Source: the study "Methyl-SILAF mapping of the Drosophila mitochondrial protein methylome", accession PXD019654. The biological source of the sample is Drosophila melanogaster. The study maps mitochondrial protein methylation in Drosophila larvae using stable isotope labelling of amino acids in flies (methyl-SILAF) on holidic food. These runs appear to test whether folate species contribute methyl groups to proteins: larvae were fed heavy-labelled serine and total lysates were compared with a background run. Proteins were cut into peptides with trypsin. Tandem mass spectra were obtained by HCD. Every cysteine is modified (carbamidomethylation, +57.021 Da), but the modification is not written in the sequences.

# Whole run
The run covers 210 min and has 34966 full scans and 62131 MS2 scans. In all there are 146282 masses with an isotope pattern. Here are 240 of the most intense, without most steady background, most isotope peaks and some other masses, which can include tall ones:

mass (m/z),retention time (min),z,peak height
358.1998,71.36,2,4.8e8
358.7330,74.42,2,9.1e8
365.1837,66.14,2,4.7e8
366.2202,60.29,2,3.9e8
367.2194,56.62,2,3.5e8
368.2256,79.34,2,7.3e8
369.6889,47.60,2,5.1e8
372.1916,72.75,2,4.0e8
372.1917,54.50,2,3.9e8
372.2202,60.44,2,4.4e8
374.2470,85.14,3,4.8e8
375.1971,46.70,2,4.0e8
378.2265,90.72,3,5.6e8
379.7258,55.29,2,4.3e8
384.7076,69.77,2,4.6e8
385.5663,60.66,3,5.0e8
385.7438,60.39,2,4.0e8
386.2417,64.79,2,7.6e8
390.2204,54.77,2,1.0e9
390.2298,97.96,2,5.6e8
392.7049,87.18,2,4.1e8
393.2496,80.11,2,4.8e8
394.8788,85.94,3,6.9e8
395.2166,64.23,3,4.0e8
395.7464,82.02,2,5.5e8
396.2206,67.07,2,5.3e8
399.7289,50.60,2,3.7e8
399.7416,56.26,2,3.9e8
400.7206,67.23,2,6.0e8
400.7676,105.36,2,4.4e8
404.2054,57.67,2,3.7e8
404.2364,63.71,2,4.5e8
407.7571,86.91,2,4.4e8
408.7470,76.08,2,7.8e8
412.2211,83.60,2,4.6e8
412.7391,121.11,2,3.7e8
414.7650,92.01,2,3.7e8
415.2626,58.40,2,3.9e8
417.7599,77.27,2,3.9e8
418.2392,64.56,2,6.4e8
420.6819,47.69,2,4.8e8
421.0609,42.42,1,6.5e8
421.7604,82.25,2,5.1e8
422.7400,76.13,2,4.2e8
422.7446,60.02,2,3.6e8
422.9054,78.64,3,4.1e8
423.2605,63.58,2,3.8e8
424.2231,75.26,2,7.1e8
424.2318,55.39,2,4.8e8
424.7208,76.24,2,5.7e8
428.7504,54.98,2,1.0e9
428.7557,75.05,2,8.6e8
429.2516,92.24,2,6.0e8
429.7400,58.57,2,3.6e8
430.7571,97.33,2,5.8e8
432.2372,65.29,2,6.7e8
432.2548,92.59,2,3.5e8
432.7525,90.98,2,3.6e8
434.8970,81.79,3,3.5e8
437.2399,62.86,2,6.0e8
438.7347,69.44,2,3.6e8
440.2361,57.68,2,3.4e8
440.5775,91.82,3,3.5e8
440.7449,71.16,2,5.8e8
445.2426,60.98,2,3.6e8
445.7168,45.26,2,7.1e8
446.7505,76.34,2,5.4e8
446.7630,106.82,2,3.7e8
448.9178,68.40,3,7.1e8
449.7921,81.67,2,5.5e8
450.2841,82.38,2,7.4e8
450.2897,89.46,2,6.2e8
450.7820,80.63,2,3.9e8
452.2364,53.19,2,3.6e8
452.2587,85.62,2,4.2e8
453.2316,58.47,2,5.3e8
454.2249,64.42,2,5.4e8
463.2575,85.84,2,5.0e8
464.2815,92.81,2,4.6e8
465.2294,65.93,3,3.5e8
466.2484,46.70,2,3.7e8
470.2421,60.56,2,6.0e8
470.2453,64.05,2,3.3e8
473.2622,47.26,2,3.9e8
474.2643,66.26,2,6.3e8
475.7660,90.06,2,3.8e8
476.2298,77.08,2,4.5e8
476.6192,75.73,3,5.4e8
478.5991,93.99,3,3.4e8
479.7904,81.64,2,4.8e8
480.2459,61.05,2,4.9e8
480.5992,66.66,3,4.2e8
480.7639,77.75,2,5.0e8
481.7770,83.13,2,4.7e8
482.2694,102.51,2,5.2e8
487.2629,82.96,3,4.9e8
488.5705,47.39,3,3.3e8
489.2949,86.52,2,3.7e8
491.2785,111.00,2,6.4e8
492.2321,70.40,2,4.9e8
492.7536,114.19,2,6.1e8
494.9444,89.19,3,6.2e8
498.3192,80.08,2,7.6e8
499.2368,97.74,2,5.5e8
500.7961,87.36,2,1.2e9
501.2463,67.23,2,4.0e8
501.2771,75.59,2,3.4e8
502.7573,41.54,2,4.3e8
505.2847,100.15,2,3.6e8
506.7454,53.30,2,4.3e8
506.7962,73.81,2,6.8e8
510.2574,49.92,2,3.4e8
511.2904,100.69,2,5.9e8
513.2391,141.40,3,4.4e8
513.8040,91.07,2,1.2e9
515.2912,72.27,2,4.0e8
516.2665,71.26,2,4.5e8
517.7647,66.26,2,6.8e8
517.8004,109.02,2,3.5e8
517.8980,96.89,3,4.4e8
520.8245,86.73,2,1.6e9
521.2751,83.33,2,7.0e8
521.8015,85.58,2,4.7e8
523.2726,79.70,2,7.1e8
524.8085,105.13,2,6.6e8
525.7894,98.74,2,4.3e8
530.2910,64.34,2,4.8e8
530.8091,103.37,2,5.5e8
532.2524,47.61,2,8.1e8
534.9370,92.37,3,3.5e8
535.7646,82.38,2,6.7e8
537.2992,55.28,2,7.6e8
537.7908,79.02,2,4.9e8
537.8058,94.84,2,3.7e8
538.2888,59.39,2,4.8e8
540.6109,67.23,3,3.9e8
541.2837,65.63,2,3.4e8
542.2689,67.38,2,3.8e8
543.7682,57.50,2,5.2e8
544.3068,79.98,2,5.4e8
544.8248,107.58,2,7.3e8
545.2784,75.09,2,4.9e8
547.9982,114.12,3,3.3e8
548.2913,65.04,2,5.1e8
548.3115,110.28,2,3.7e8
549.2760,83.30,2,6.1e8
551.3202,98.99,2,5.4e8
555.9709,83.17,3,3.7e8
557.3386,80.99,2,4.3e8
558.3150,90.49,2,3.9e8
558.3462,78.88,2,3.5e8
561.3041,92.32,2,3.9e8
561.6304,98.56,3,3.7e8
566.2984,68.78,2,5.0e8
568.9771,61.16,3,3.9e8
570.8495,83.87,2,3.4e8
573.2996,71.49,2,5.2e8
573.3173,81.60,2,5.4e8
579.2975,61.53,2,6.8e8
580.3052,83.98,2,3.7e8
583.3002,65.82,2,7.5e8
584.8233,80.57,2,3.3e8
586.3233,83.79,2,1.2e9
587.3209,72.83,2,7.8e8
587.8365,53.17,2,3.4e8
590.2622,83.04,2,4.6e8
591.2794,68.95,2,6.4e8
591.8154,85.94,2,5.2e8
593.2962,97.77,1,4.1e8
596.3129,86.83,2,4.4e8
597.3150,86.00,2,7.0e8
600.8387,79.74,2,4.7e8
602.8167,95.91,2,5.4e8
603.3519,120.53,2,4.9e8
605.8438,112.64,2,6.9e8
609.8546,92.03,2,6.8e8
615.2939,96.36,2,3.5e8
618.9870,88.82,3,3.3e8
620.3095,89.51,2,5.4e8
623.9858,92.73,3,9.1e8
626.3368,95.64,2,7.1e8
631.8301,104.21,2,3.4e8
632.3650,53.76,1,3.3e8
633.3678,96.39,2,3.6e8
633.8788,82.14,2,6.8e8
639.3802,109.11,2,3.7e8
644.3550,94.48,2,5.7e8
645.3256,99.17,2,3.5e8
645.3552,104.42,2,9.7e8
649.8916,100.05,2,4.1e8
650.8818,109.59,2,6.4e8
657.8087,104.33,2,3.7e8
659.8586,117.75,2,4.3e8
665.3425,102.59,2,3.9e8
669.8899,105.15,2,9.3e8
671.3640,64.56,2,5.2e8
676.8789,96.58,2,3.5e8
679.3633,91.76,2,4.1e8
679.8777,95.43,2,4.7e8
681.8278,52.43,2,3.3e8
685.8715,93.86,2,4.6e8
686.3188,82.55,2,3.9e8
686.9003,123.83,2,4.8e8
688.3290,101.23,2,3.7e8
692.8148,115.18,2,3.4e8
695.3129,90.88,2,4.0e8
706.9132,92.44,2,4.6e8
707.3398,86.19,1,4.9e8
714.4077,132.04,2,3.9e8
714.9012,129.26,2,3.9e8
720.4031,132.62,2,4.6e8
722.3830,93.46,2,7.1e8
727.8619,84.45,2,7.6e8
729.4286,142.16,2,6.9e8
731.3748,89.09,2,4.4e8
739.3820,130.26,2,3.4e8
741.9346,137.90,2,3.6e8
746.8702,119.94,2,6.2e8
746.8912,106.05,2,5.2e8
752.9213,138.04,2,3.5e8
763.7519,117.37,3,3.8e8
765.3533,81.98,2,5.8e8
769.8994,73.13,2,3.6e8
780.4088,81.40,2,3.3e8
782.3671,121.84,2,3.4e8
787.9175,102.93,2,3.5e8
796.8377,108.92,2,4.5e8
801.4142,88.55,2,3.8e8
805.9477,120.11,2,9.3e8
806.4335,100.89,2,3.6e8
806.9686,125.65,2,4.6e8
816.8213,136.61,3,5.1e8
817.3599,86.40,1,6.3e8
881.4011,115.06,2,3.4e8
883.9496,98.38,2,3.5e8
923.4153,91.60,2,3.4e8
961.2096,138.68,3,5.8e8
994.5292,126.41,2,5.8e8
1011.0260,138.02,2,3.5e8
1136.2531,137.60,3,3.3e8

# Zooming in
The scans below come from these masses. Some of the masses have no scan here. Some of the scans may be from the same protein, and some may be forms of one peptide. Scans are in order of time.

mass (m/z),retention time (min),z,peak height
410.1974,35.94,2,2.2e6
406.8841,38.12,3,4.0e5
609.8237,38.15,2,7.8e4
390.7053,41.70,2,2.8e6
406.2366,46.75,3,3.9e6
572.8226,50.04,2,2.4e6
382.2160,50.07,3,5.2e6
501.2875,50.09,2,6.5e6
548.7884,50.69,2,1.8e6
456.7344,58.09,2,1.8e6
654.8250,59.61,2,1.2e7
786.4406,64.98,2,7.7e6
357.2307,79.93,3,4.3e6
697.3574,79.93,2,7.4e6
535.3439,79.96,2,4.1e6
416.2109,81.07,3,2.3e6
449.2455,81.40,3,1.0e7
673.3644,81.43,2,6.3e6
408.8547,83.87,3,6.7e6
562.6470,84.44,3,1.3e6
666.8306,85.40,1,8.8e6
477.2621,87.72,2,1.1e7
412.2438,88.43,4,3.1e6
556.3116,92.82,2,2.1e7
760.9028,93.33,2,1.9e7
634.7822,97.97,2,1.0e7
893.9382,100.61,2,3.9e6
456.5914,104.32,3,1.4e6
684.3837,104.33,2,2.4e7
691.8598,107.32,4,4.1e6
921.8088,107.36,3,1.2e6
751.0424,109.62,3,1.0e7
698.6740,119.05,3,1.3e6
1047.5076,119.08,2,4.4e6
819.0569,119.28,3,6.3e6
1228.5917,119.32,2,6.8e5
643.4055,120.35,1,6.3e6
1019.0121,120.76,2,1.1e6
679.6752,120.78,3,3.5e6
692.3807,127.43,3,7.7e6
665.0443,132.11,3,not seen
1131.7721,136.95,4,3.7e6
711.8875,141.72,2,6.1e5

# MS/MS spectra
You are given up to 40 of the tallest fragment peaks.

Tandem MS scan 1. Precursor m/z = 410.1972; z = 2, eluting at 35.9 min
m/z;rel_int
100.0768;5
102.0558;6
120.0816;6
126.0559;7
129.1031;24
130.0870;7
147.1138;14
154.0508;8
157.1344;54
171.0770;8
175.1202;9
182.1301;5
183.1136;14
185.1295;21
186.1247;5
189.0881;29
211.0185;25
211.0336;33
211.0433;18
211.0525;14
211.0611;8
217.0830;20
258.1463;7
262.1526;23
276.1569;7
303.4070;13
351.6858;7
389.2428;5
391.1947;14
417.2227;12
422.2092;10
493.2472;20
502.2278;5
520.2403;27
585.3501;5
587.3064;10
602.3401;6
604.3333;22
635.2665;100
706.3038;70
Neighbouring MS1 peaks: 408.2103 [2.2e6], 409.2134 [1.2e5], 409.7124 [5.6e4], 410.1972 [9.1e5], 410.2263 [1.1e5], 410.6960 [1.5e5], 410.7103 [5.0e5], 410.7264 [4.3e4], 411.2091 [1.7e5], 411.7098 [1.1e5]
Ranking:
1. LADEESR: 99%
Peak labels:
- 102.06: imm. E
- 157.13: a2
- 175.12: y1
- 185.13: b2
- 189.09: int. ES-CO
- 217.08: int. ES
- 262.15: y2
- 391.19: y3
- 502.23: y4-H2O
- 520.24: y4
- 635.27: y5
- 706.30: y6

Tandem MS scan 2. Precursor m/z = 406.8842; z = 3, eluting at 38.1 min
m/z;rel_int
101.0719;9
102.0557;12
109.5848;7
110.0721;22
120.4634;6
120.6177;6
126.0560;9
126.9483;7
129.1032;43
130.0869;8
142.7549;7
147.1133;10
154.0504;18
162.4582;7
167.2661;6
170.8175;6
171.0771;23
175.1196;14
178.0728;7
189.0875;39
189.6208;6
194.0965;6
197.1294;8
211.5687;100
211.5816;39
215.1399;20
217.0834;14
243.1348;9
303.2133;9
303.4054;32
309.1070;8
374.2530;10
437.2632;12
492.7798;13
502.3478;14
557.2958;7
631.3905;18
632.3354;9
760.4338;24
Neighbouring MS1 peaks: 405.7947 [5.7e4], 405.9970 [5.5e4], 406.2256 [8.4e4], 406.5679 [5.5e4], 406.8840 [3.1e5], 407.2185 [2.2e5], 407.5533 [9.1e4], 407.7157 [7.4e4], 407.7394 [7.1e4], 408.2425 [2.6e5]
Ranking:
1. SEELEEAKRK: 99%
Peak labels:
- 102.06: imm. E
- 129.10: y1-H2O
- 130.09: y1-NH3
- 147.11: y1
- 189.09: a2
- 217.08: b2
- 303.21: y2
- 437.26: y7 2+
- 492.78: y8-H2O 2+
- 502.35: y4
- 557.30: y9-H2O 2+
- 631.39: y5
- 760.43: y6

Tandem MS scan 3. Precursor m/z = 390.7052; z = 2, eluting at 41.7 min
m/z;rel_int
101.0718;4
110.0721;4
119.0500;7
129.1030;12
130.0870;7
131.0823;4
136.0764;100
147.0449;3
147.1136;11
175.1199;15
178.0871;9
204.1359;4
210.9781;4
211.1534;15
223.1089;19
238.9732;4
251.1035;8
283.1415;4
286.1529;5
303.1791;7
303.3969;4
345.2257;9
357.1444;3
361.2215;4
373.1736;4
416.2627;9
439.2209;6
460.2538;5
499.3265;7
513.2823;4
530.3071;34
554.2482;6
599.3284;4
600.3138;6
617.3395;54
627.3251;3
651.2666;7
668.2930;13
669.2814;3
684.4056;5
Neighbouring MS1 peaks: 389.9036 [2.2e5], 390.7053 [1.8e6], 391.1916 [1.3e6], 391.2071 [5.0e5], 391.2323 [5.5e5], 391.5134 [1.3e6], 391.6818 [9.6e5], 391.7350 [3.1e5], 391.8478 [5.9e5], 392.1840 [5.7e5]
Ranking:
1. YSGQVAR: 95%
Peak labels:
- 101.07: imm. Q
- 136.08: imm. Y
- 175.12: y1
- 223.11: a2
- 251.10: b2
- 345.23: y3
- 513.28: y5-NH3
- 530.31: y5
- 599.33: y6-H2O
- 600.31: y6-NH3
- 617.34: y6

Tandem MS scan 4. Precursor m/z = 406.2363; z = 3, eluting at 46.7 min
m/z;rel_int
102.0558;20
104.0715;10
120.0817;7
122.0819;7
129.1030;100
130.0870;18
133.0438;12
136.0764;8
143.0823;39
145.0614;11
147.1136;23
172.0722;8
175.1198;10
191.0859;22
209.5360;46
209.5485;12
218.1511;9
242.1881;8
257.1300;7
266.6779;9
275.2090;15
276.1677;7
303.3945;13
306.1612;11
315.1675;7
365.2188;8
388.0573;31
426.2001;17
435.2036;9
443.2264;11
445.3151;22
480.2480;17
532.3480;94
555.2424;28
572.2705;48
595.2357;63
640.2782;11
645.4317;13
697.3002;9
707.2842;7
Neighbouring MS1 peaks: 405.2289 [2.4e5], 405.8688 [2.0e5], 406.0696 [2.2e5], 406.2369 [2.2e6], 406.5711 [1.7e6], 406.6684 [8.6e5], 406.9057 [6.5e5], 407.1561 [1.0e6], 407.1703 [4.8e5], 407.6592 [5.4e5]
Ranking:
1. KADQEISGLKK: 99%
Peak labels:
- 102.06: imm. E
- 129.10: y1-H2O
- 130.09: y1-NH3
- 147.11: y1
- 266.68: y5 2+
- 275.21: y2
- 315.17: b3
- 426.20: b4-NH3
- 443.23: b4
- 445.32: y4
- 532.35: y5
- 555.24: b5-NH3
- 572.27: b5
- 645.43: y6
Apparently also in the isolation window: DGCDFAK, 2+, precursor 406.67. Ions: y2 218.15, y3 365.22, y4 480.25, y5 640.28, y6 697.30

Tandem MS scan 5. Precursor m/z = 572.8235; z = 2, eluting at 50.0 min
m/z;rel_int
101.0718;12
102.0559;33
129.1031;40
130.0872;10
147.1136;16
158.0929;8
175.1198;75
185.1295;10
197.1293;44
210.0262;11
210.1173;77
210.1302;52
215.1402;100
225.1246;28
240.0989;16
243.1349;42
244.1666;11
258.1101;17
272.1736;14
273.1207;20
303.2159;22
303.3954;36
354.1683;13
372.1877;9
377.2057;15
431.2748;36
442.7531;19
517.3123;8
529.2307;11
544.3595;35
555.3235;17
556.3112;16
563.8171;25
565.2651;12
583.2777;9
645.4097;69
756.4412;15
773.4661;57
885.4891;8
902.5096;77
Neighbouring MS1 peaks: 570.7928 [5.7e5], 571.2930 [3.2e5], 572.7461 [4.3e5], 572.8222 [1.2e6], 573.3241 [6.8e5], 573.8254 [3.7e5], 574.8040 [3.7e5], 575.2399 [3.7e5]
Ranking:
1. ELEQTIQRK: 99%
Peak labels:
- 101.07: imm. Q
- 102.06: a1
- 129.10: y1-H2O
- 130.09: y1-NH3
- 147.11: y1
- 215.14: a2
- 225.12: b2-H2O
- 240.10: int. EQ-H2O
- 243.13: b2
- 258.11: int. EQ
- 303.22: y2
- 354.17: b3-H2O
- 431.27: y3
- 442.75: y7-H2O 2+
- 544.36: y4
- 563.82: prec-H2O 2+
- 583.28: b5-H2O
- 645.41: y5
- 756.44: y6-NH3
- 773.47: y6
- 885.49: y7-NH3
- 902.51: y7

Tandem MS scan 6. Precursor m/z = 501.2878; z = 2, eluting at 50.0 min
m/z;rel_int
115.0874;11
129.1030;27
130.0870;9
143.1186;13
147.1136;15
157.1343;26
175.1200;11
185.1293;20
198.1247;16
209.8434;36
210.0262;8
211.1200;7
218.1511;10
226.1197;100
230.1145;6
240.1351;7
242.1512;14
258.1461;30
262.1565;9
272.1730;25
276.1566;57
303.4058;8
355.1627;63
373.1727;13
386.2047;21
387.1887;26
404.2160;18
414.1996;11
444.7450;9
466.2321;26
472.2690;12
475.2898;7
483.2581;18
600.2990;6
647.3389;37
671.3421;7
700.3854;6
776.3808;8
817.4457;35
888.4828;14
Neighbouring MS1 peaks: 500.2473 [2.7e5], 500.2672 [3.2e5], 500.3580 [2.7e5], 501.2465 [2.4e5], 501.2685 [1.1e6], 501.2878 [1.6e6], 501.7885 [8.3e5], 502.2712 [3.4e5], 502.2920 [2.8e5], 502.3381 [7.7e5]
Ranking:
1. LAGIGDKEAK: 99%
Peak labels:
- 129.10: y1-H2O
- 130.09: y1-NH3
- 147.11: y1
- 157.13: a2
- 185.13: b2
- 218.15: y2
- 242.15: b3
- 355.16: int. DKE-H2O
- 373.17: int. DKE
- 444.75: y9 2+
- 475.29: y4
- 647.34: y6
- 817.45: y8
- 888.48: y9

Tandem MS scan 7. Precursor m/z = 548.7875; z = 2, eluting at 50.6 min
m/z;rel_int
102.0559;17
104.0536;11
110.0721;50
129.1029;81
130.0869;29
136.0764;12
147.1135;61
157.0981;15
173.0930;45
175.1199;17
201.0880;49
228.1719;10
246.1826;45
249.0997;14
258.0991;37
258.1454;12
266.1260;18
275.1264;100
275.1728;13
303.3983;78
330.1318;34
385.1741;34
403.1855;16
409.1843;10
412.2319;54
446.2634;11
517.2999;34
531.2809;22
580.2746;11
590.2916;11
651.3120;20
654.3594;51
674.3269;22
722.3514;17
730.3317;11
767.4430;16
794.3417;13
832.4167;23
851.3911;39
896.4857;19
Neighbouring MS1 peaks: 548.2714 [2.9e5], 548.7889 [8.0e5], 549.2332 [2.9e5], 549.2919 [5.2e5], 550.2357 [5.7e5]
Ranking:
1. AEELHAAEVK: 99%
Peak labels:
- 102.06: imm. E
- 110.07: imm. H
- 129.10: y1-H2O
- 130.09: y1-NH3
- 147.11: y1
- 173.09: a2
- 201.09: b2
- 228.17: y2-H2O
- 246.18: y2
- 330.13: b3
- 409.18: int. HAAE
- 446.26: y4
- 517.30: y5
- 580.27: b5
- 651.31: b6
- 654.36: y6
- 722.35: b7
- 767.44: y7
- 851.39: b8
- 896.49: y8

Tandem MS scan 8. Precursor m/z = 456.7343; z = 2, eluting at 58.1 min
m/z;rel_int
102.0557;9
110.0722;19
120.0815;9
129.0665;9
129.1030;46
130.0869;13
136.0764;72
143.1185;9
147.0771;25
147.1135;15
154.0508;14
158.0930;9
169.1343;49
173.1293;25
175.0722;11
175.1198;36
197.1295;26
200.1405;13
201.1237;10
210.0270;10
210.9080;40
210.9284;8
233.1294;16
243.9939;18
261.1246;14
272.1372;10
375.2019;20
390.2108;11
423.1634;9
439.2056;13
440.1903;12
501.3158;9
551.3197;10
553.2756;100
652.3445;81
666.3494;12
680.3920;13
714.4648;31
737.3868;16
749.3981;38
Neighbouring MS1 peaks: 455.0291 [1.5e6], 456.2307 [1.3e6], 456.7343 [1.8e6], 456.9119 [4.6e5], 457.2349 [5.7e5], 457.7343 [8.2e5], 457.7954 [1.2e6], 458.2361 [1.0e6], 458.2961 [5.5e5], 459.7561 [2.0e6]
Ranking:
1. YPVYTNR: 99%
Peak labels:
- 136.08: imm. Y
- 158.09: y1-NH3
- 169.13: int. PV-CO
- 175.12: y1
- 197.13: int. PV
- 233.13: a2
- 261.12: b2
- 272.14: y2-NH3
- 375.20: y6 2+
- 390.21: y3
- 553.28: y4
- 652.34: y5
- 749.40: y6

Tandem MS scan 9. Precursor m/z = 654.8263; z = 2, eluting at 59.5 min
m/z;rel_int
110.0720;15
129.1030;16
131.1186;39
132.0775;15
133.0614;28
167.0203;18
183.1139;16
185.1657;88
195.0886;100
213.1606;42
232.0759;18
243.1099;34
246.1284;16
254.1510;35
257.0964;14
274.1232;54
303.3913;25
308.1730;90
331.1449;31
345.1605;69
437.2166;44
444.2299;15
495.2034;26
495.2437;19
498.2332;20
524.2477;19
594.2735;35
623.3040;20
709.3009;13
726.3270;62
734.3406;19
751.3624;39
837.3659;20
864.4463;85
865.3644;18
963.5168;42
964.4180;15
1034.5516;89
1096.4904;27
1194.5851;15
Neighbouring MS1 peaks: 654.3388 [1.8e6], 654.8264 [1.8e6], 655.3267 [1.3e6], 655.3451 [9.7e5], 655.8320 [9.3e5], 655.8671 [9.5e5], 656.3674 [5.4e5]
Ranking:
1. LVNQQPMHEVN: 80%
Peak labels:
- 110.07: imm. H
- 133.06: y1
- 185.17: a2
- 213.16: b2
- 495.20: int. PMHE
- 498.23: y4
- 594.27: int. PMHEV
- 709.30: y6-NH3
- 726.33: y6
- 837.37: y7-NH3
- 1096.49: y9

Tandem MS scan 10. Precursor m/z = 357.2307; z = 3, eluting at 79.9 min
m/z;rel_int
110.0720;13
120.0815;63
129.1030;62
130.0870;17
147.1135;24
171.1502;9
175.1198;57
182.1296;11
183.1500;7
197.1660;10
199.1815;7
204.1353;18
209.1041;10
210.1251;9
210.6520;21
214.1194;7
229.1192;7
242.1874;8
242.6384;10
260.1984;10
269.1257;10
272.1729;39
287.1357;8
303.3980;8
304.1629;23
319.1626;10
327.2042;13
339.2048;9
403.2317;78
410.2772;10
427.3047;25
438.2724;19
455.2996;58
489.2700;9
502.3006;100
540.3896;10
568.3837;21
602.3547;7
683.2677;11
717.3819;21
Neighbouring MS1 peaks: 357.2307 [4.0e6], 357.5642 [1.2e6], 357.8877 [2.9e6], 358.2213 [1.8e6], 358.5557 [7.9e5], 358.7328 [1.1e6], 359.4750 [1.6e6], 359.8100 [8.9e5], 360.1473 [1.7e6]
Ranking:
1. KLNVLVVER: 99%
Peak labels:
- 175.12: y1
- 214.12: int. NV
- 229.12: int. VE
- 242.19: b2
- 287.14: y2-NH3
- 304.16: y2
- 327.20: int. LNV
- 339.20: b3-NH3
- 403.23: y3
- 427.30: a4
- 438.27: b4-NH3
- 455.30: b4
- 502.30: y4
- 540.39: a5
- 568.38: b5
Apparently also in the isolation window: ILKDLGLDGK, 3+, precursor 357.89. Ions: y1 147.11, y2 204.14, y3 319.16, y5 489.27, y6 602.35, y7 717.38

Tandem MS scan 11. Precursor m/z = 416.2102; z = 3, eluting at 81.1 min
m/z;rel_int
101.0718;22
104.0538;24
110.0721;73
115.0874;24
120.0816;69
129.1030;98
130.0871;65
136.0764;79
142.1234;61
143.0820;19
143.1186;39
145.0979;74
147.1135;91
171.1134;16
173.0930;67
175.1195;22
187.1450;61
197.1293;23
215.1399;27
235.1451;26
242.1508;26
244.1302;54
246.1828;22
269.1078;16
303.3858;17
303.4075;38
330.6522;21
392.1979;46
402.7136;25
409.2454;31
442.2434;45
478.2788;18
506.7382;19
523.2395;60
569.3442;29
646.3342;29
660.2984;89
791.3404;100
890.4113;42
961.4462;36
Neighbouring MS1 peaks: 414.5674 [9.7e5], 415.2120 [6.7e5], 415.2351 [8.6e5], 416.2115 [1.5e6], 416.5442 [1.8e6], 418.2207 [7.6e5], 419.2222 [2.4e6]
Ranking:
1. ITAAVMHMGGMK: 99%
Peak labels:
- 104.05: imm. M
- 110.07: imm. H
- 115.09: int. AA-CO
- 129.10: y1-H2O
- 130.09: y1-NH3
- 143.08: int. AA
- 143.12: int. AV-CO
- 145.10: int. TA-CO
- 147.11: y1
- 171.11: int. AV
- 173.09: int. TA
- 187.15: a2
- 197.13: b2-H2O
- 215.14: b2
- 242.15: int. AAV
- 244.13: int. TAA
- 269.11: int. MH
- 330.65: y6 2+
- 392.20: y4
- 523.24: y5
- 660.30: y6
- 791.34: y7
- 890.41: y8
- 961.45: y9

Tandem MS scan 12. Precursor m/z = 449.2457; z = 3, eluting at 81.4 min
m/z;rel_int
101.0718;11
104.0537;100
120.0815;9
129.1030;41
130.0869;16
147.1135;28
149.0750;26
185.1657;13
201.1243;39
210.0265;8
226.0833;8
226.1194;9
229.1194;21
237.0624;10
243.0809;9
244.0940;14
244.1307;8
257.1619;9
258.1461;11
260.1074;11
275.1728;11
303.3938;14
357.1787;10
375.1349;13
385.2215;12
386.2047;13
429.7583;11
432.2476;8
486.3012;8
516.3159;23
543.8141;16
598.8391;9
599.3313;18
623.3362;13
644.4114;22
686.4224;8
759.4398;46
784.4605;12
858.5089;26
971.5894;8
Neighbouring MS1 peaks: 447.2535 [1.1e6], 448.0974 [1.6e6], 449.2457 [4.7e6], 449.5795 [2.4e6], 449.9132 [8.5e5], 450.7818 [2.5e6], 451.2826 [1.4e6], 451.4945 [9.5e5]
Ranking:
1. MQDLVDKLQQK: 99%
Peak labels:
- 101.07: imm. Q
- 104.05: imm. M
- 129.10: y1-H2O
- 130.09: y1-NH3
- 147.11: y1
- 201.12: int. DL-CO
- 229.12: int. DL
- 243.08: b2-NH3
- 244.09: int. QD
- 244.13: int. DK
- 257.16: y2-H2O
- 258.15: y2-NH3
- 260.11: b2
- 275.17: y2
- 357.18: int. QDL
- 375.13: b3
- 385.22: y3-H2O
- 386.20: y3-NH3
- 429.76: y7 2+
- 486.30: y8 2+
- 516.32: y4
- 543.81: y9 2+
- 598.84: y10-H2O 2+
- 599.33: y10-NH3 2+
- 644.41: y5
- 759.44: y6
- 858.51: y7
- 971.59: y8

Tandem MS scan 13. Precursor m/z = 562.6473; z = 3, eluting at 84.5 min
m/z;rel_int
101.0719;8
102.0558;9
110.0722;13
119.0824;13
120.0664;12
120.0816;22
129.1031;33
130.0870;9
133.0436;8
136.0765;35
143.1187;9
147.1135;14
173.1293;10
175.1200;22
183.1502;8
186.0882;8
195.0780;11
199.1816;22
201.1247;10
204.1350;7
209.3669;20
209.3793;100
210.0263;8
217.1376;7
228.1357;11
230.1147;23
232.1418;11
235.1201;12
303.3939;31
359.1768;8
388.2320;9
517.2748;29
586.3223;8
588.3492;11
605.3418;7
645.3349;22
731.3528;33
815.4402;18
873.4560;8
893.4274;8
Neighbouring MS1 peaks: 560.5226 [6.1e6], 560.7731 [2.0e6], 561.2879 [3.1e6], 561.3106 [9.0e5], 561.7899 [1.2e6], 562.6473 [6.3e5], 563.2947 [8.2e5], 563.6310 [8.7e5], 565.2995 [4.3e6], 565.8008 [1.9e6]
Ranking:
1. ATKGDIVSVGLQGGEVR: 90%
Peak labels:
- 101.07: imm. Q
- 102.06: imm. E
- 175.12: y1
- 517.27: y5
- 586.32: b6
- 645.33: y6
- 815.44: y8

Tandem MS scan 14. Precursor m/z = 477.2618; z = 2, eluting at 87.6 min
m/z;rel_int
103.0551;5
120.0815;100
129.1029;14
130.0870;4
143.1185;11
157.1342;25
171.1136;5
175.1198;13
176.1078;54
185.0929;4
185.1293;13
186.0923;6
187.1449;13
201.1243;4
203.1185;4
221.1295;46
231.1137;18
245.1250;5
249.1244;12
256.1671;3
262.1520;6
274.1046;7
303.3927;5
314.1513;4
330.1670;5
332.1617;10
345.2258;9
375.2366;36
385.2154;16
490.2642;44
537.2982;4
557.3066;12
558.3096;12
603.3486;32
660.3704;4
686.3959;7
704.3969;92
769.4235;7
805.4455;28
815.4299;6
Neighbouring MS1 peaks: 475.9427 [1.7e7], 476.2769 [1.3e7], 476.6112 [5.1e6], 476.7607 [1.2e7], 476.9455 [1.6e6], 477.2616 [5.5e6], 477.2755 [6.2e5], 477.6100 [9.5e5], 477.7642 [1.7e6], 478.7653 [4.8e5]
Ranking:
1. FTTLDLSR as its M+1 isotope: 99%
Peak labels:
- 120.08: imm. F
- 175.12: y1
- 201.12: int. LS
- 221.13: a2
- 231.11: b2-H2O
- 245.13: y2-NH3
- 249.12: b2
- 262.15: y2
- 330.17: int. TLD
- 332.16: b3-H2O
- 375.24: y3
- 490.26: y4
- 603.35: y5
- 704.40: y6
- 805.45: y7

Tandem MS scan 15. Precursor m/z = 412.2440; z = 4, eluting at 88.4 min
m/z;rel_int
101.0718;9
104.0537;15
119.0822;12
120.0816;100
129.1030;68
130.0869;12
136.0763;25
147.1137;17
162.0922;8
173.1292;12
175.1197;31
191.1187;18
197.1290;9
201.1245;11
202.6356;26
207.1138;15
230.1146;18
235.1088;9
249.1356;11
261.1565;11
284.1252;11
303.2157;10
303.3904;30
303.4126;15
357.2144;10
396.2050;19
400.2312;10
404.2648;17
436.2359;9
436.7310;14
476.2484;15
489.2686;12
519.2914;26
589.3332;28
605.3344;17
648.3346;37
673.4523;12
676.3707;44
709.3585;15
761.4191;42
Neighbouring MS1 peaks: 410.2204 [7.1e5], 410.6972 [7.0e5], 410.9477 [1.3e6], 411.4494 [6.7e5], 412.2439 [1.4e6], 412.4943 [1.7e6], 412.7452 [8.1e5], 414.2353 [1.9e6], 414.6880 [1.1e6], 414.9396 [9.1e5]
Ranking:
1. IKISLTTQLEDTKR: 90%
Peak labels:
- 101.07: imm. Q
- 175.12: y1
- 202.64: y3 2+
- 303.22: y2
- 404.26: y3
- 436.24: y7-H2O 2+
- 436.73: y7-NH3 2+
- 519.29: y4
- 648.33: y5
- 761.42: y6

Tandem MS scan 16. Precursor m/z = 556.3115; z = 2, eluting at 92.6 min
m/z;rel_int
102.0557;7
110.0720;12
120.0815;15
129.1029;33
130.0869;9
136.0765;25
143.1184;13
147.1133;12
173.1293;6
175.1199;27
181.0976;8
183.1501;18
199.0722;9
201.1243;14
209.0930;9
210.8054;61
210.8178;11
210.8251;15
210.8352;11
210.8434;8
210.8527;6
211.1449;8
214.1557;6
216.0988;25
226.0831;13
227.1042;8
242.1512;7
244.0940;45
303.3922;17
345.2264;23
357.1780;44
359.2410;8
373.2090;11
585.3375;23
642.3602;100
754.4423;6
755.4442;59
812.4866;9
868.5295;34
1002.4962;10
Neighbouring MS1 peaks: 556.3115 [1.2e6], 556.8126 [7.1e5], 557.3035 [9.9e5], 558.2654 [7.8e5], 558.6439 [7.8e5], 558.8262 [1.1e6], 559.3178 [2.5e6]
Ranking:
1. NELLGPEALR: 99%
Peak labels:
- 102.06: imm. E
- 175.12: y1
- 209.09: int. PE-H2O
- 216.10: a2
- 226.08: b2-H2O
- 227.10: int. PE
- 244.09: b2
- 357.18: b3
- 359.24: y3
- 585.34: y5
- 642.36: y6
- 755.44: y7
- 868.53: y8

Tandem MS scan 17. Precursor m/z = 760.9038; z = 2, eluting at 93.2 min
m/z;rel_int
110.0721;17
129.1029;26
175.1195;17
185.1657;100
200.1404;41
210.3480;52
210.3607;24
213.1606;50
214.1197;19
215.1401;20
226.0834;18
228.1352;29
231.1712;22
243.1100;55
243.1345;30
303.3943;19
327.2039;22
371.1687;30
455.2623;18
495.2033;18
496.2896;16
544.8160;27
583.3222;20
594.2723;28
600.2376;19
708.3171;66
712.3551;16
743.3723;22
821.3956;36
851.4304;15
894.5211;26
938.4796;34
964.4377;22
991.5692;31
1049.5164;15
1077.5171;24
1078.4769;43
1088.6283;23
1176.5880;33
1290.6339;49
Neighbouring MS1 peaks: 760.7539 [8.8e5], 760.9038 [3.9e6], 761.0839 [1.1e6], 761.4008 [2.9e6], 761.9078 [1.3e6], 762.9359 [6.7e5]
Ranking:
1. LVNQQPMHEVNIV: 99%
Peak labels:
- 110.07: imm. H
- 185.17: a2
- 213.16: b2
- 231.17: y2
- 327.20: b3
- 371.17: int. NQQ
- 455.26: b4
- 495.20: int. PMHE
- 583.32: b5
- 594.27: int. PMHEV
- 708.32: int. PMHEVN
- 938.48: y8
- 1049.52: y9-NH3
- 1077.52: b9
- 1176.59: b10
- 1290.63: b11

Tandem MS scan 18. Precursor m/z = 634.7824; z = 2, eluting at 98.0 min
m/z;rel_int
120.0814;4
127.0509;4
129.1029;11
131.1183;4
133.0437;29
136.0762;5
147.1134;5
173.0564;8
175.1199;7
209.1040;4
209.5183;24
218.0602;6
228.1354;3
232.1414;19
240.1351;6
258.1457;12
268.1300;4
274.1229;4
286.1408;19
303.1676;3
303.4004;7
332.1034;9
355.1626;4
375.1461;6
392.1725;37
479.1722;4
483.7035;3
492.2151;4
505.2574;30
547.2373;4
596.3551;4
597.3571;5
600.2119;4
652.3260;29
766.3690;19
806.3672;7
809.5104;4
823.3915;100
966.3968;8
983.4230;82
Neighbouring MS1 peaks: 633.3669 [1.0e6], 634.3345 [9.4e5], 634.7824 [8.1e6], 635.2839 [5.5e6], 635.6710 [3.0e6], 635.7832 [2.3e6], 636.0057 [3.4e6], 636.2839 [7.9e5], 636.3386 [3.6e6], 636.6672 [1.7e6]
Ranking:
1. DGLCGNFLCGR: 99%
Peak labels:
- 120.08: imm. F
- 133.04: imm. C(cam)
- 173.06: b2
- 175.12: y1
- 218.06: int. CG
- 232.14: y2
- 258.15: a3
- 268.13: b3-H2O
- 274.12: int. LC
- 286.14: b3
- 332.10: int. CGN
- 375.15: y3-NH3
- 392.17: y3
- 479.17: int. CGNF
- 483.70: y8-NH3 2+
- 492.22: y8 2+
- 505.26: y4
- 600.21: b6-NH3
- 652.33: y5
- 766.37: y6
- 806.37: y7-NH3
- 823.39: y7
- 966.40: y8-NH3
- 983.42: y8

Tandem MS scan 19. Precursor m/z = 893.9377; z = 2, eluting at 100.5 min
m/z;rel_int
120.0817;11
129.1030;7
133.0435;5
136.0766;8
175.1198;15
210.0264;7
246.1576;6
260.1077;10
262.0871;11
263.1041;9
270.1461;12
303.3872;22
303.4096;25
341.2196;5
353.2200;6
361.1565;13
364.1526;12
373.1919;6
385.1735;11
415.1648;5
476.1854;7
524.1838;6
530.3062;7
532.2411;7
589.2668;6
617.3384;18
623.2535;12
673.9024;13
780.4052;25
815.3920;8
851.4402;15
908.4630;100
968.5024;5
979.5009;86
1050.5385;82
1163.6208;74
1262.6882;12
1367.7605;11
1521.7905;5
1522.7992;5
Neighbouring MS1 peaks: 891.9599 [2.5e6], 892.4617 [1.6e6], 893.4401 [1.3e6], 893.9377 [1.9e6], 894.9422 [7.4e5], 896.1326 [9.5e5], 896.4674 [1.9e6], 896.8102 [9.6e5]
Ranking:
1. FDTCVLAAGAYSGQVAR as its M+1 isotope: 99%
Peak labels:
- 120.08: imm. F
- 133.04: imm. C(cam)
- 136.08: imm. Y
- 175.12: y1
- 246.16: y2
- 260.11: int. CV
- 262.09: int. TC
- 263.10: b2
- 361.16: int. TCV
- 364.15: b3
- 373.19: int. CVL
- 476.19: int. DTCV
- 524.18: b4
- 530.31: y5
- 617.34: y6
- 623.25: b5
- 780.41: y7
- 851.44: y8
- 908.46: y9
- 979.50: y10
- 1050.54: y11
- 1163.62: y12
- 1262.69: y13

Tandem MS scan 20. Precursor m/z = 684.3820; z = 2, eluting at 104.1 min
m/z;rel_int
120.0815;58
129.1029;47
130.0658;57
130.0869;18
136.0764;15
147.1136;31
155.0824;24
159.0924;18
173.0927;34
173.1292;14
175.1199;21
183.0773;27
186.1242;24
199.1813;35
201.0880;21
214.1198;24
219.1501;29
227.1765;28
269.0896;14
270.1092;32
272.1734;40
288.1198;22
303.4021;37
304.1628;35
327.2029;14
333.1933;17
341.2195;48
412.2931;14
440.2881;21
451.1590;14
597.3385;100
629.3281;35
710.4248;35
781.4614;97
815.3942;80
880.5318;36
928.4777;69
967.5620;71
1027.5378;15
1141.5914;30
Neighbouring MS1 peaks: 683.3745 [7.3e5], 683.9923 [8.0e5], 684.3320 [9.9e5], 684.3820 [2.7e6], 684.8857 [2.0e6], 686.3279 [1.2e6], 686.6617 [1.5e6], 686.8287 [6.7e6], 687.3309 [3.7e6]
Ranking:
1. EASLSVALPVEPR: 99%
Peak labels:
- 173.09: a2
- 175.12: y1
- 183.08: b2-H2O
- 201.09: b2
- 270.11: b3-H2O
- 272.17: y2
- 288.12: b3
- 597.34: y5
- 710.42: y6
- 781.46: y7
- 880.53: y8

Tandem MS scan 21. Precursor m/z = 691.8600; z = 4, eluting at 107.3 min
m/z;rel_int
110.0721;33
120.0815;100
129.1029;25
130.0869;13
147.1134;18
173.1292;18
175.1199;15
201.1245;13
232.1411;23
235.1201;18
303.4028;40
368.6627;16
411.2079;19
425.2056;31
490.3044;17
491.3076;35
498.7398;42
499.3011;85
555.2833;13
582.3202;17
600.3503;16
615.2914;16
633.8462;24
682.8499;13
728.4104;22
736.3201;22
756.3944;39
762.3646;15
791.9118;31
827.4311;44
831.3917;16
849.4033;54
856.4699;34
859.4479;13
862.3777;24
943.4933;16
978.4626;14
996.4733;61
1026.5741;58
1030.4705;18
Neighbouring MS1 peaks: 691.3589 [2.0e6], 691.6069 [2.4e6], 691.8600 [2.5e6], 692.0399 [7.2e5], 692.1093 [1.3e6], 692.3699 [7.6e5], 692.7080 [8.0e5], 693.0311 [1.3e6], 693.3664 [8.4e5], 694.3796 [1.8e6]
Ranking:
1. HPHYSNLFIAAGFSGHGIQQTPAVGR as its M+2 isotope: 99%
Peak labels:
- 110.07: imm. H
- 120.08: imm. F
- 175.12: y1
- 232.14: y2
- 235.12: b2
- 368.66: b6 2+
- 425.21: b7 2+
- 498.74: b8 2+
- 499.30: y5
- 555.28: b9 2+
- 582.32: y11 2+
- 600.35: y6
- 728.41: y7
- 736.32: b6
- 756.39: y15 2+
- 791.91: y16 2+
- 827.43: y17 2+
- 831.39: b7-H2O
- 849.40: b7
- 856.47: y8
- 978.46: b8-H2O
- 996.47: b8
- 1026.57: y10

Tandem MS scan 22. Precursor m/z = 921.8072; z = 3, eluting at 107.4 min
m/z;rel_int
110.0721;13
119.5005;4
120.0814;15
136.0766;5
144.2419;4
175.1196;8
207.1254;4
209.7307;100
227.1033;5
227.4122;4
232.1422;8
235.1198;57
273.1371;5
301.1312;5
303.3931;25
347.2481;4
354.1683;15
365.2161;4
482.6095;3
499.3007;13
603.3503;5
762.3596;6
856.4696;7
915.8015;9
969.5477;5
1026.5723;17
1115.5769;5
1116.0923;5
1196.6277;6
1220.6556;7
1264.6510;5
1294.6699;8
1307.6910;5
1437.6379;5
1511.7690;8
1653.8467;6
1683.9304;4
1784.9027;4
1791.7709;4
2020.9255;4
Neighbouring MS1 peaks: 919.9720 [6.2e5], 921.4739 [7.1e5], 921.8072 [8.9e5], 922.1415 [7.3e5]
Ranking:
1. HPHYSNLFIAAGFSGHGIQQTPAVGR as its M+1 isotope: 90%
Peak labels:
- 110.07: imm. H
- 120.08: imm. F
- 136.08: imm. Y
- 175.12: y1
- 207.13: a2
- 232.14: y2
- 235.12: b2
- 273.14: int. HY-CO
- 301.13: int. HY
- 354.17: b3-H2O
- 499.30: y5
- 856.47: y8
- 915.80: prec-NH3 3+
- 969.55: y9
- 1026.57: y10
- 1220.66: y12
- 1264.65: y24 2+
- 1307.69: y13
- 1511.77: y15
- 1653.85: y17

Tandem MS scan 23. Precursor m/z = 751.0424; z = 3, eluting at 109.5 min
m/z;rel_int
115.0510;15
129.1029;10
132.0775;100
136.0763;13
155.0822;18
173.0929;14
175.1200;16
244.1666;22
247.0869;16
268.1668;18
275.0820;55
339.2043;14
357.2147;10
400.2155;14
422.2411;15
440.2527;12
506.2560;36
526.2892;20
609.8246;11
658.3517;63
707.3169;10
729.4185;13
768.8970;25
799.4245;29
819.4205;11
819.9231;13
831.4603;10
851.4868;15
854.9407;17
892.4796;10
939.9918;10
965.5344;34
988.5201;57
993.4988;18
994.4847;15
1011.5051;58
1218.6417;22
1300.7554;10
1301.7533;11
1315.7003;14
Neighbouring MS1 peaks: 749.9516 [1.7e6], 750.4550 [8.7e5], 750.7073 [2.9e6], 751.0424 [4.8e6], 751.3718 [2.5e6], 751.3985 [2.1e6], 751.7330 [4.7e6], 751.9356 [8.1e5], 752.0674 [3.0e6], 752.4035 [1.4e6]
Ranking:
1. NCPGLATPLTVDPDGTYFRR as its M+1 isotope: 90%
Peak labels:
- 136.08: imm. Y
- 155.08: int. PG
- 173.09: int. AT
- 175.12: y1
- 247.09: a2
- 268.17: int. PGL
- 275.08: b2
- 339.20: int. PGLA
- 400.22: y6 2+
- 440.25: int. PGLAT
- 506.26: y8 2+
- 526.29: int. PLTVD
- 768.90: y13 2+
- 799.42: y6
- 819.42: y14 2+
- 819.92: y14 2+ M+1
- 854.94: y15 2+
- 939.99: y17 2+
- 988.52: y18 2+
- 993.50: y8-H2O
- 994.48: y8-NH3
- 1011.51: y8

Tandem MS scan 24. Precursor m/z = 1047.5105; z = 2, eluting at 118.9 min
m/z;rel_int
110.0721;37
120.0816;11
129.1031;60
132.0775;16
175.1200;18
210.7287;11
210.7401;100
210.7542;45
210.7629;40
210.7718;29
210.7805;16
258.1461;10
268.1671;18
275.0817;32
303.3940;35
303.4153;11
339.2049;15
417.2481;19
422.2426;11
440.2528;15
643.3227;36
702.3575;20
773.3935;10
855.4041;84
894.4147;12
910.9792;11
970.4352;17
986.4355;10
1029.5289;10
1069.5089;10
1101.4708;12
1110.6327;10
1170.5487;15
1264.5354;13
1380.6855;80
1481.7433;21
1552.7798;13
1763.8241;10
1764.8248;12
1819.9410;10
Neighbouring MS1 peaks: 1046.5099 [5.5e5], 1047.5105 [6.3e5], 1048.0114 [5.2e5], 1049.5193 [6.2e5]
Ranking:
1. NCPGLATPLTVDPDGTYFR: 99%
Peak labels:
- 120.08: imm. F
- 175.12: y1
- 268.17: int. PGL
- 275.08: b2
- 339.20: int. PGLA
- 440.25: int. PGLAT
- 643.32: y5
- 855.40: y7
- 970.44: y8
- 1069.51: y9
- 1170.55: y10
- 1380.69: y12
- 1481.74: y13
- 1552.78: y14
- 1819.94: y17

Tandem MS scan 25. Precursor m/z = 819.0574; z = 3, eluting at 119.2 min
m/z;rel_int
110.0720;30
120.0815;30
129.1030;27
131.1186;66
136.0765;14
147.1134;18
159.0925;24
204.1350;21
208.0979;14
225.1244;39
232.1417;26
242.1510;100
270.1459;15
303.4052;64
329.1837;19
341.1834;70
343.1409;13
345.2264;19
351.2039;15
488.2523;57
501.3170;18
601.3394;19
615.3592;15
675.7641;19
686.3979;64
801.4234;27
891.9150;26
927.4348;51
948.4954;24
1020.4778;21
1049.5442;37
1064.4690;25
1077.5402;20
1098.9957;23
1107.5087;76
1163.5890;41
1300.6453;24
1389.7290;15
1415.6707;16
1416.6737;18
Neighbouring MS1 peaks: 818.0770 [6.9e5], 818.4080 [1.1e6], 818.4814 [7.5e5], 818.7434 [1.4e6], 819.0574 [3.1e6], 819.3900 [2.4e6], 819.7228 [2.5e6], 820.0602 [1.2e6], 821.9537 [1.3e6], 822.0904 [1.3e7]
Ranking:
1. IQSSWAGFYDHNTFDANGVIGR: 99%
Peak labels:
- 110.07: imm. H
- 120.08: imm. F
- 136.08: imm. Y
- 159.09: imm. W
- 225.12: b2-NH3
- 232.14: y2
- 242.15: b2
- 329.18: b3
- 345.23: y3
- 501.32: y5
- 615.36: y6
- 686.40: y7
- 801.42: y8
- 891.92: y16 2+
- 927.43: y17 2+
- 948.50: y9
- 1020.48: y18 2+
- 1049.54: y10
- 1099.00: y20-NH3 2+
- 1107.51: y20 2+
- 1163.59: y11
- 1300.65: y12
- 1415.67: y13
- 1416.67: y13 M+1

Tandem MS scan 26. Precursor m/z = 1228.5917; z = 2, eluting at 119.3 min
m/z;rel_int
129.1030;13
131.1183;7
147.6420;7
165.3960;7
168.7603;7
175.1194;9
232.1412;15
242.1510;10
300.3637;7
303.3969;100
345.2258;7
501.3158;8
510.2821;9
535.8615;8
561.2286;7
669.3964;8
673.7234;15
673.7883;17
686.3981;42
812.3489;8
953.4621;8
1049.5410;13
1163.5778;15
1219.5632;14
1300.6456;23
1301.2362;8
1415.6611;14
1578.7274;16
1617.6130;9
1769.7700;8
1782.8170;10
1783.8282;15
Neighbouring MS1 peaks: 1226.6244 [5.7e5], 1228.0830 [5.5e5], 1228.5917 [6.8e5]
Ranking:
1. IQSSWAGFYDHNTFDANGVIGR as its M+1 isotope: 90%
Peak labels:
- 175.12: y1
- 232.14: y2
- 242.15: b2
- 345.23: y3
- 501.32: y5
- 686.40: y7
- 1049.54: y10
- 1163.58: y11
- 1219.56: prec-NH3 2+
- 1300.65: y12
- 1415.66: y13
- 1578.73: y14
- 1769.77: b15
- 1782.82: y16
- 1783.83: y16 M+1

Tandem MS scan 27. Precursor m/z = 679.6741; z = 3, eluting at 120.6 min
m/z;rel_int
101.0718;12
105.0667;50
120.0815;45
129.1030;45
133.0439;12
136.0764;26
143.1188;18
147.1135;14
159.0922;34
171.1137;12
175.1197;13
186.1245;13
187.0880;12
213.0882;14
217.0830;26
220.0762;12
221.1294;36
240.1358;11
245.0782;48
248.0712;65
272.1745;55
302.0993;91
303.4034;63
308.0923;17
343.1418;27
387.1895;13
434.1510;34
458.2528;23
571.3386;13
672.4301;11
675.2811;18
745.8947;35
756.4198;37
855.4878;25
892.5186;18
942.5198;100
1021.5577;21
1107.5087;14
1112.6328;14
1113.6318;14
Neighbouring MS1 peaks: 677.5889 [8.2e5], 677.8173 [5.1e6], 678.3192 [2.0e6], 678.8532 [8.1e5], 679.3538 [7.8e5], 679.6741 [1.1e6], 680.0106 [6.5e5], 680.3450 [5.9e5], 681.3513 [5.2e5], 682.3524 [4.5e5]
Ranking:
1. SCWIPDEKEGYLLGEIK: 90%
Peak labels:
- 129.10: y1-H2O
- 133.04: imm. C(cam)
- 136.08: imm. Y
- 147.11: y1
- 159.09: imm. W
- 220.08: a2
- 248.07: b2
- 387.19: int. EKE
- 434.15: b3
- 672.43: y6
- 745.89: y13 2+
- 892.52: y8
- 1021.56: y9
Apparently also in the isolation window: DEGISVNALWPR, 2+, precursor 678.85. Ions: y1 175.12, b2 245.08, y2 272.17, b3 302.10, y3 458.25, y4 571.34, y6 756.42, y7 855.49, y8 942.52, y10 1112.63

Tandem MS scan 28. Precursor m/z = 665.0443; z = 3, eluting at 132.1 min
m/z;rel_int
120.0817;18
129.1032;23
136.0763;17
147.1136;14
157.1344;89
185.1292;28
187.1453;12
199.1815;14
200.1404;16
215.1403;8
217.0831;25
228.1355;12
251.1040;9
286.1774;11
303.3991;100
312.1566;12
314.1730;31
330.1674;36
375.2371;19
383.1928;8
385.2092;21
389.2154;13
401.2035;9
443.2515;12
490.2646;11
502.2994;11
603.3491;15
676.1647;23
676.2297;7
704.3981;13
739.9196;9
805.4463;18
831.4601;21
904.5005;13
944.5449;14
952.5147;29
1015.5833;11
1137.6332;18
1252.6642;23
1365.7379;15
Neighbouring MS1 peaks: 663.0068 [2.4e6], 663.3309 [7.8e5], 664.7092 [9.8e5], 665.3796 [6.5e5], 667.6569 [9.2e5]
Ranking:
1. AISELILDGKFTTLDLSR as its M+1 isotope: 99%
Peak labels:
- 120.08: imm. F
- 157.13: a2
- 185.13: b2
- 187.15: int. TL-CO
- 215.14: int. TL
- 217.08: int. SE
- 312.16: int. ISE-H2O
- 330.17: int. ISE
- 375.24: y3
- 383.19: b4-H2O
- 401.20: b4
- 443.25: int. ISEL
- 490.26: y4
- 603.35: y5
- 704.40: y6
- 739.92: y13 2+
- 805.45: y7
- 904.50: y16 2+
- 952.51: y8
- 1137.63: y10
- 1252.66: y11
- 1365.74: y12

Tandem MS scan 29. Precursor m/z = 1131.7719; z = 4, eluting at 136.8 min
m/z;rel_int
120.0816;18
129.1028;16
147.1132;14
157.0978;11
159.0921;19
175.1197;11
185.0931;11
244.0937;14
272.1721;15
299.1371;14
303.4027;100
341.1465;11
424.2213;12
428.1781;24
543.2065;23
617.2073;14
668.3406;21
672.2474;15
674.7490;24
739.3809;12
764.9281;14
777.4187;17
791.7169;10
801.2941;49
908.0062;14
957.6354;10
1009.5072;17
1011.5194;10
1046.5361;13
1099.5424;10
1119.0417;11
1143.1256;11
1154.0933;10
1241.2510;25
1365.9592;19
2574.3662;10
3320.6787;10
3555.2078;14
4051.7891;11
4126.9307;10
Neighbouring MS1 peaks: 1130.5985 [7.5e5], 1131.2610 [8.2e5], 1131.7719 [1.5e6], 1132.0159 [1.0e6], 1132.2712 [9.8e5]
Ranking:
1. SPNEDEEPECETLDVDHGYFETDVWPTLANRVPAFESVK as its M+2 isotope: 55%
Peak labels:
- 120.08: imm. F
- 129.10: y1-H2O
- 147.11: y1
- 157.10: a2
- 159.09: imm. W
- 185.09: b2
- 299.14: b3
- 341.15: int. PNE
- 428.18: b4
- 543.21: b5
- 672.25: b6
- 764.93: y14 2+
- 777.42: y7
- 801.29: b7
- 1241.25: y32 3+

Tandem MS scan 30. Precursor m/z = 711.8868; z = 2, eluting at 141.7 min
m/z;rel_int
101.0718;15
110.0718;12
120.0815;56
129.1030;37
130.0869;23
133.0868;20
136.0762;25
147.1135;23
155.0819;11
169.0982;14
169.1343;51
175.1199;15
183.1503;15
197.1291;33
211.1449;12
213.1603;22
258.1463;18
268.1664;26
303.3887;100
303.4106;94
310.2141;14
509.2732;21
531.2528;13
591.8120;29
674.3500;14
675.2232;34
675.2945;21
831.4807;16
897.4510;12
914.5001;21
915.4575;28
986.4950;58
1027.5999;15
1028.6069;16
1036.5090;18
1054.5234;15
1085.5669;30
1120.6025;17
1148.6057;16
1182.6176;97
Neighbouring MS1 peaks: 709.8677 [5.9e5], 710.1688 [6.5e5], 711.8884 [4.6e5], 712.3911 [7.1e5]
Ranking: no confident match

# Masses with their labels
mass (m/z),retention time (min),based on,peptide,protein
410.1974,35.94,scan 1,LADEESR,Mhc
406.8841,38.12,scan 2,SEELEEAKRK,Mhc
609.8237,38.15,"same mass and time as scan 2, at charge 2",SEELEEAKRK,Mhc
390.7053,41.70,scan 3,YSGQVAR,FAD-dependent oxidoreductase domain-containing protein 1 (A8WHM4)
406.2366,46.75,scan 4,KADQEISGLKK,Mhc
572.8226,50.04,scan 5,ELEQTIQRK,Mhc
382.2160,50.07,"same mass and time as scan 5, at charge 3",ELEQTIQRK,Mhc
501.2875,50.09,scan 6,LAGIGDKEAK,FAD-dependent oxidoreductase domain-containing protein 1 (A8WHM4)
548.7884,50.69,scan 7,AEELHAAEVK,Mhc
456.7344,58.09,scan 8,YPVYTNR,Mhc
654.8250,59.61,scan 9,LVNQQPMHEVN (uncertain),"FAD-dependent oxidoreductase domain-containing protein 1 (A8WHM4), if the peptide is right"
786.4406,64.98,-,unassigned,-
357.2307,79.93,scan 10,KLNVLVVER,FAD-dependent oxidoreductase domain-containing protein 1 (A8WHM4)
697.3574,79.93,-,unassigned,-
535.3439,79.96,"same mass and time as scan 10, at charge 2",KLNVLVVER,FAD-dependent oxidoreductase domain-containing protein 1 (A8WHM4)
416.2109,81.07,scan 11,ITAAVMHMGGMK,Mhc
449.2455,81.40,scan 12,MQDLVDKLQQK,Mhc
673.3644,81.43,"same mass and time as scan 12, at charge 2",MQDLVDKLQQK,Mhc
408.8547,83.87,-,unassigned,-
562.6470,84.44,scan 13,ATKGDIVSVGLQGGEVR,Mhc
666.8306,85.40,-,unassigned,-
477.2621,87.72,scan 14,FTTLDLSR as its M+1 isotope,FAD-dependent oxidoreductase domain-containing protein 1 (A8WHM4)
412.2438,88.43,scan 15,IKISLTTQLEDTKR,Mhc
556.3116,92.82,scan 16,NELLGPEALR,FAD-dependent oxidoreductase domain-containing protein 1 (A8WHM4)
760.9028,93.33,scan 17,LVNQQPMHEVNIV,FAD-dependent oxidoreductase domain-containing protein 1 (A8WHM4)
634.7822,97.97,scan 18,DGLCGNFLCGR,FAD-dependent oxidoreductase domain-containing protein 1 (A8WHM4)
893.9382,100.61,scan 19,FDTCVLAAGAYSGQVAR as its M+1 isotope,FAD-dependent oxidoreductase domain-containing protein 1 (A8WHM4)
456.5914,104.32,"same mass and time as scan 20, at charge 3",EASLSVALPVEPR,FAD-dependent oxidoreductase domain-containing protein 1 (A8WHM4)
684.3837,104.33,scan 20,EASLSVALPVEPR,FAD-dependent oxidoreductase domain-containing protein 1 (A8WHM4)
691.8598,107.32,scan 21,HPHYSNLFIAAGFSGHGIQQTPAVGR as its M+2 isotope,FAD-dependent oxidoreductase domain-containing protein 1 (A8WHM4)
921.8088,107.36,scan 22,HPHYSNLFIAAGFSGHGIQQTPAVGR as its M+1 isotope,FAD-dependent oxidoreductase domain-containing protein 1 (A8WHM4)
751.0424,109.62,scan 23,NCPGLATPLTVDPDGTYFRR as its M+1 isotope,FAD-dependent oxidoreductase domain-containing protein 1 (A8WHM4)
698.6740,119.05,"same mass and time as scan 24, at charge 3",NCPGLATPLTVDPDGTYFR,FAD-dependent oxidoreductase domain-containing protein 1 (A8WHM4)
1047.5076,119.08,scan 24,NCPGLATPLTVDPDGTYFR,FAD-dependent oxidoreductase domain-containing protein 1 (A8WHM4)
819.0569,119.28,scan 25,IQSSWAGFYDHNTFDANGVIGR,FAD-dependent oxidoreductase domain-containing protein 1 (A8WHM4)
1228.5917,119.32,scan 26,IQSSWAGFYDHNTFDANGVIGR as its M+1 isotope,FAD-dependent oxidoreductase domain-containing protein 1 (A8WHM4)
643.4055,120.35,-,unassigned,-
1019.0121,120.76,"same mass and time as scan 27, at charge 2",SCWIPDEKEGYLLGEIK,Mhc
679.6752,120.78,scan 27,SCWIPDEKEGYLLGEIK,Mhc
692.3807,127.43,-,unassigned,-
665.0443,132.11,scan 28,AISELILDGKFTTLDLSR as its M+1 isotope,FAD-dependent oxidoreductase domain-containing protein 1 (A8WHM4)
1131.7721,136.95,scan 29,SPNEDEEPECETLDVDHGYFETDVWPTLANRVPAFESVK as its M+2 isotope (uncertain),"FAD-dependent oxidoreductase domain-containing protein 1 (A8WHM4), if the peptide is right"
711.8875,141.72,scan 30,unassigned,-

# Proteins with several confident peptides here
- Scans 1, 2, 4, 5, 7, 8, 11, 12, 13, 15 and 27: 11 peptides of Myosin heavy chain, muscle (Mhc, P05661). These scans cover residues 37-70, 132-138, 351-362, 858-867, 941-951, 1074-1082, 1303-1323, 1382-1391 and 1863-1873 of its 1962 residues.
- Scans 3, 6, 10, 14, 16, 17, 18, 19, 20, 21, 22, 23, 24, 25, 26 and 28: 14 peptides of FAD-dependent oxidoreductase domain-containing protein 1 (CG3270, A8WHM4). These scans cover residues 60-68, 149-158, 235-274, 287-317, 357-422 and 428-440 of its 440 residues. Scans 9 and 29 may belong here too.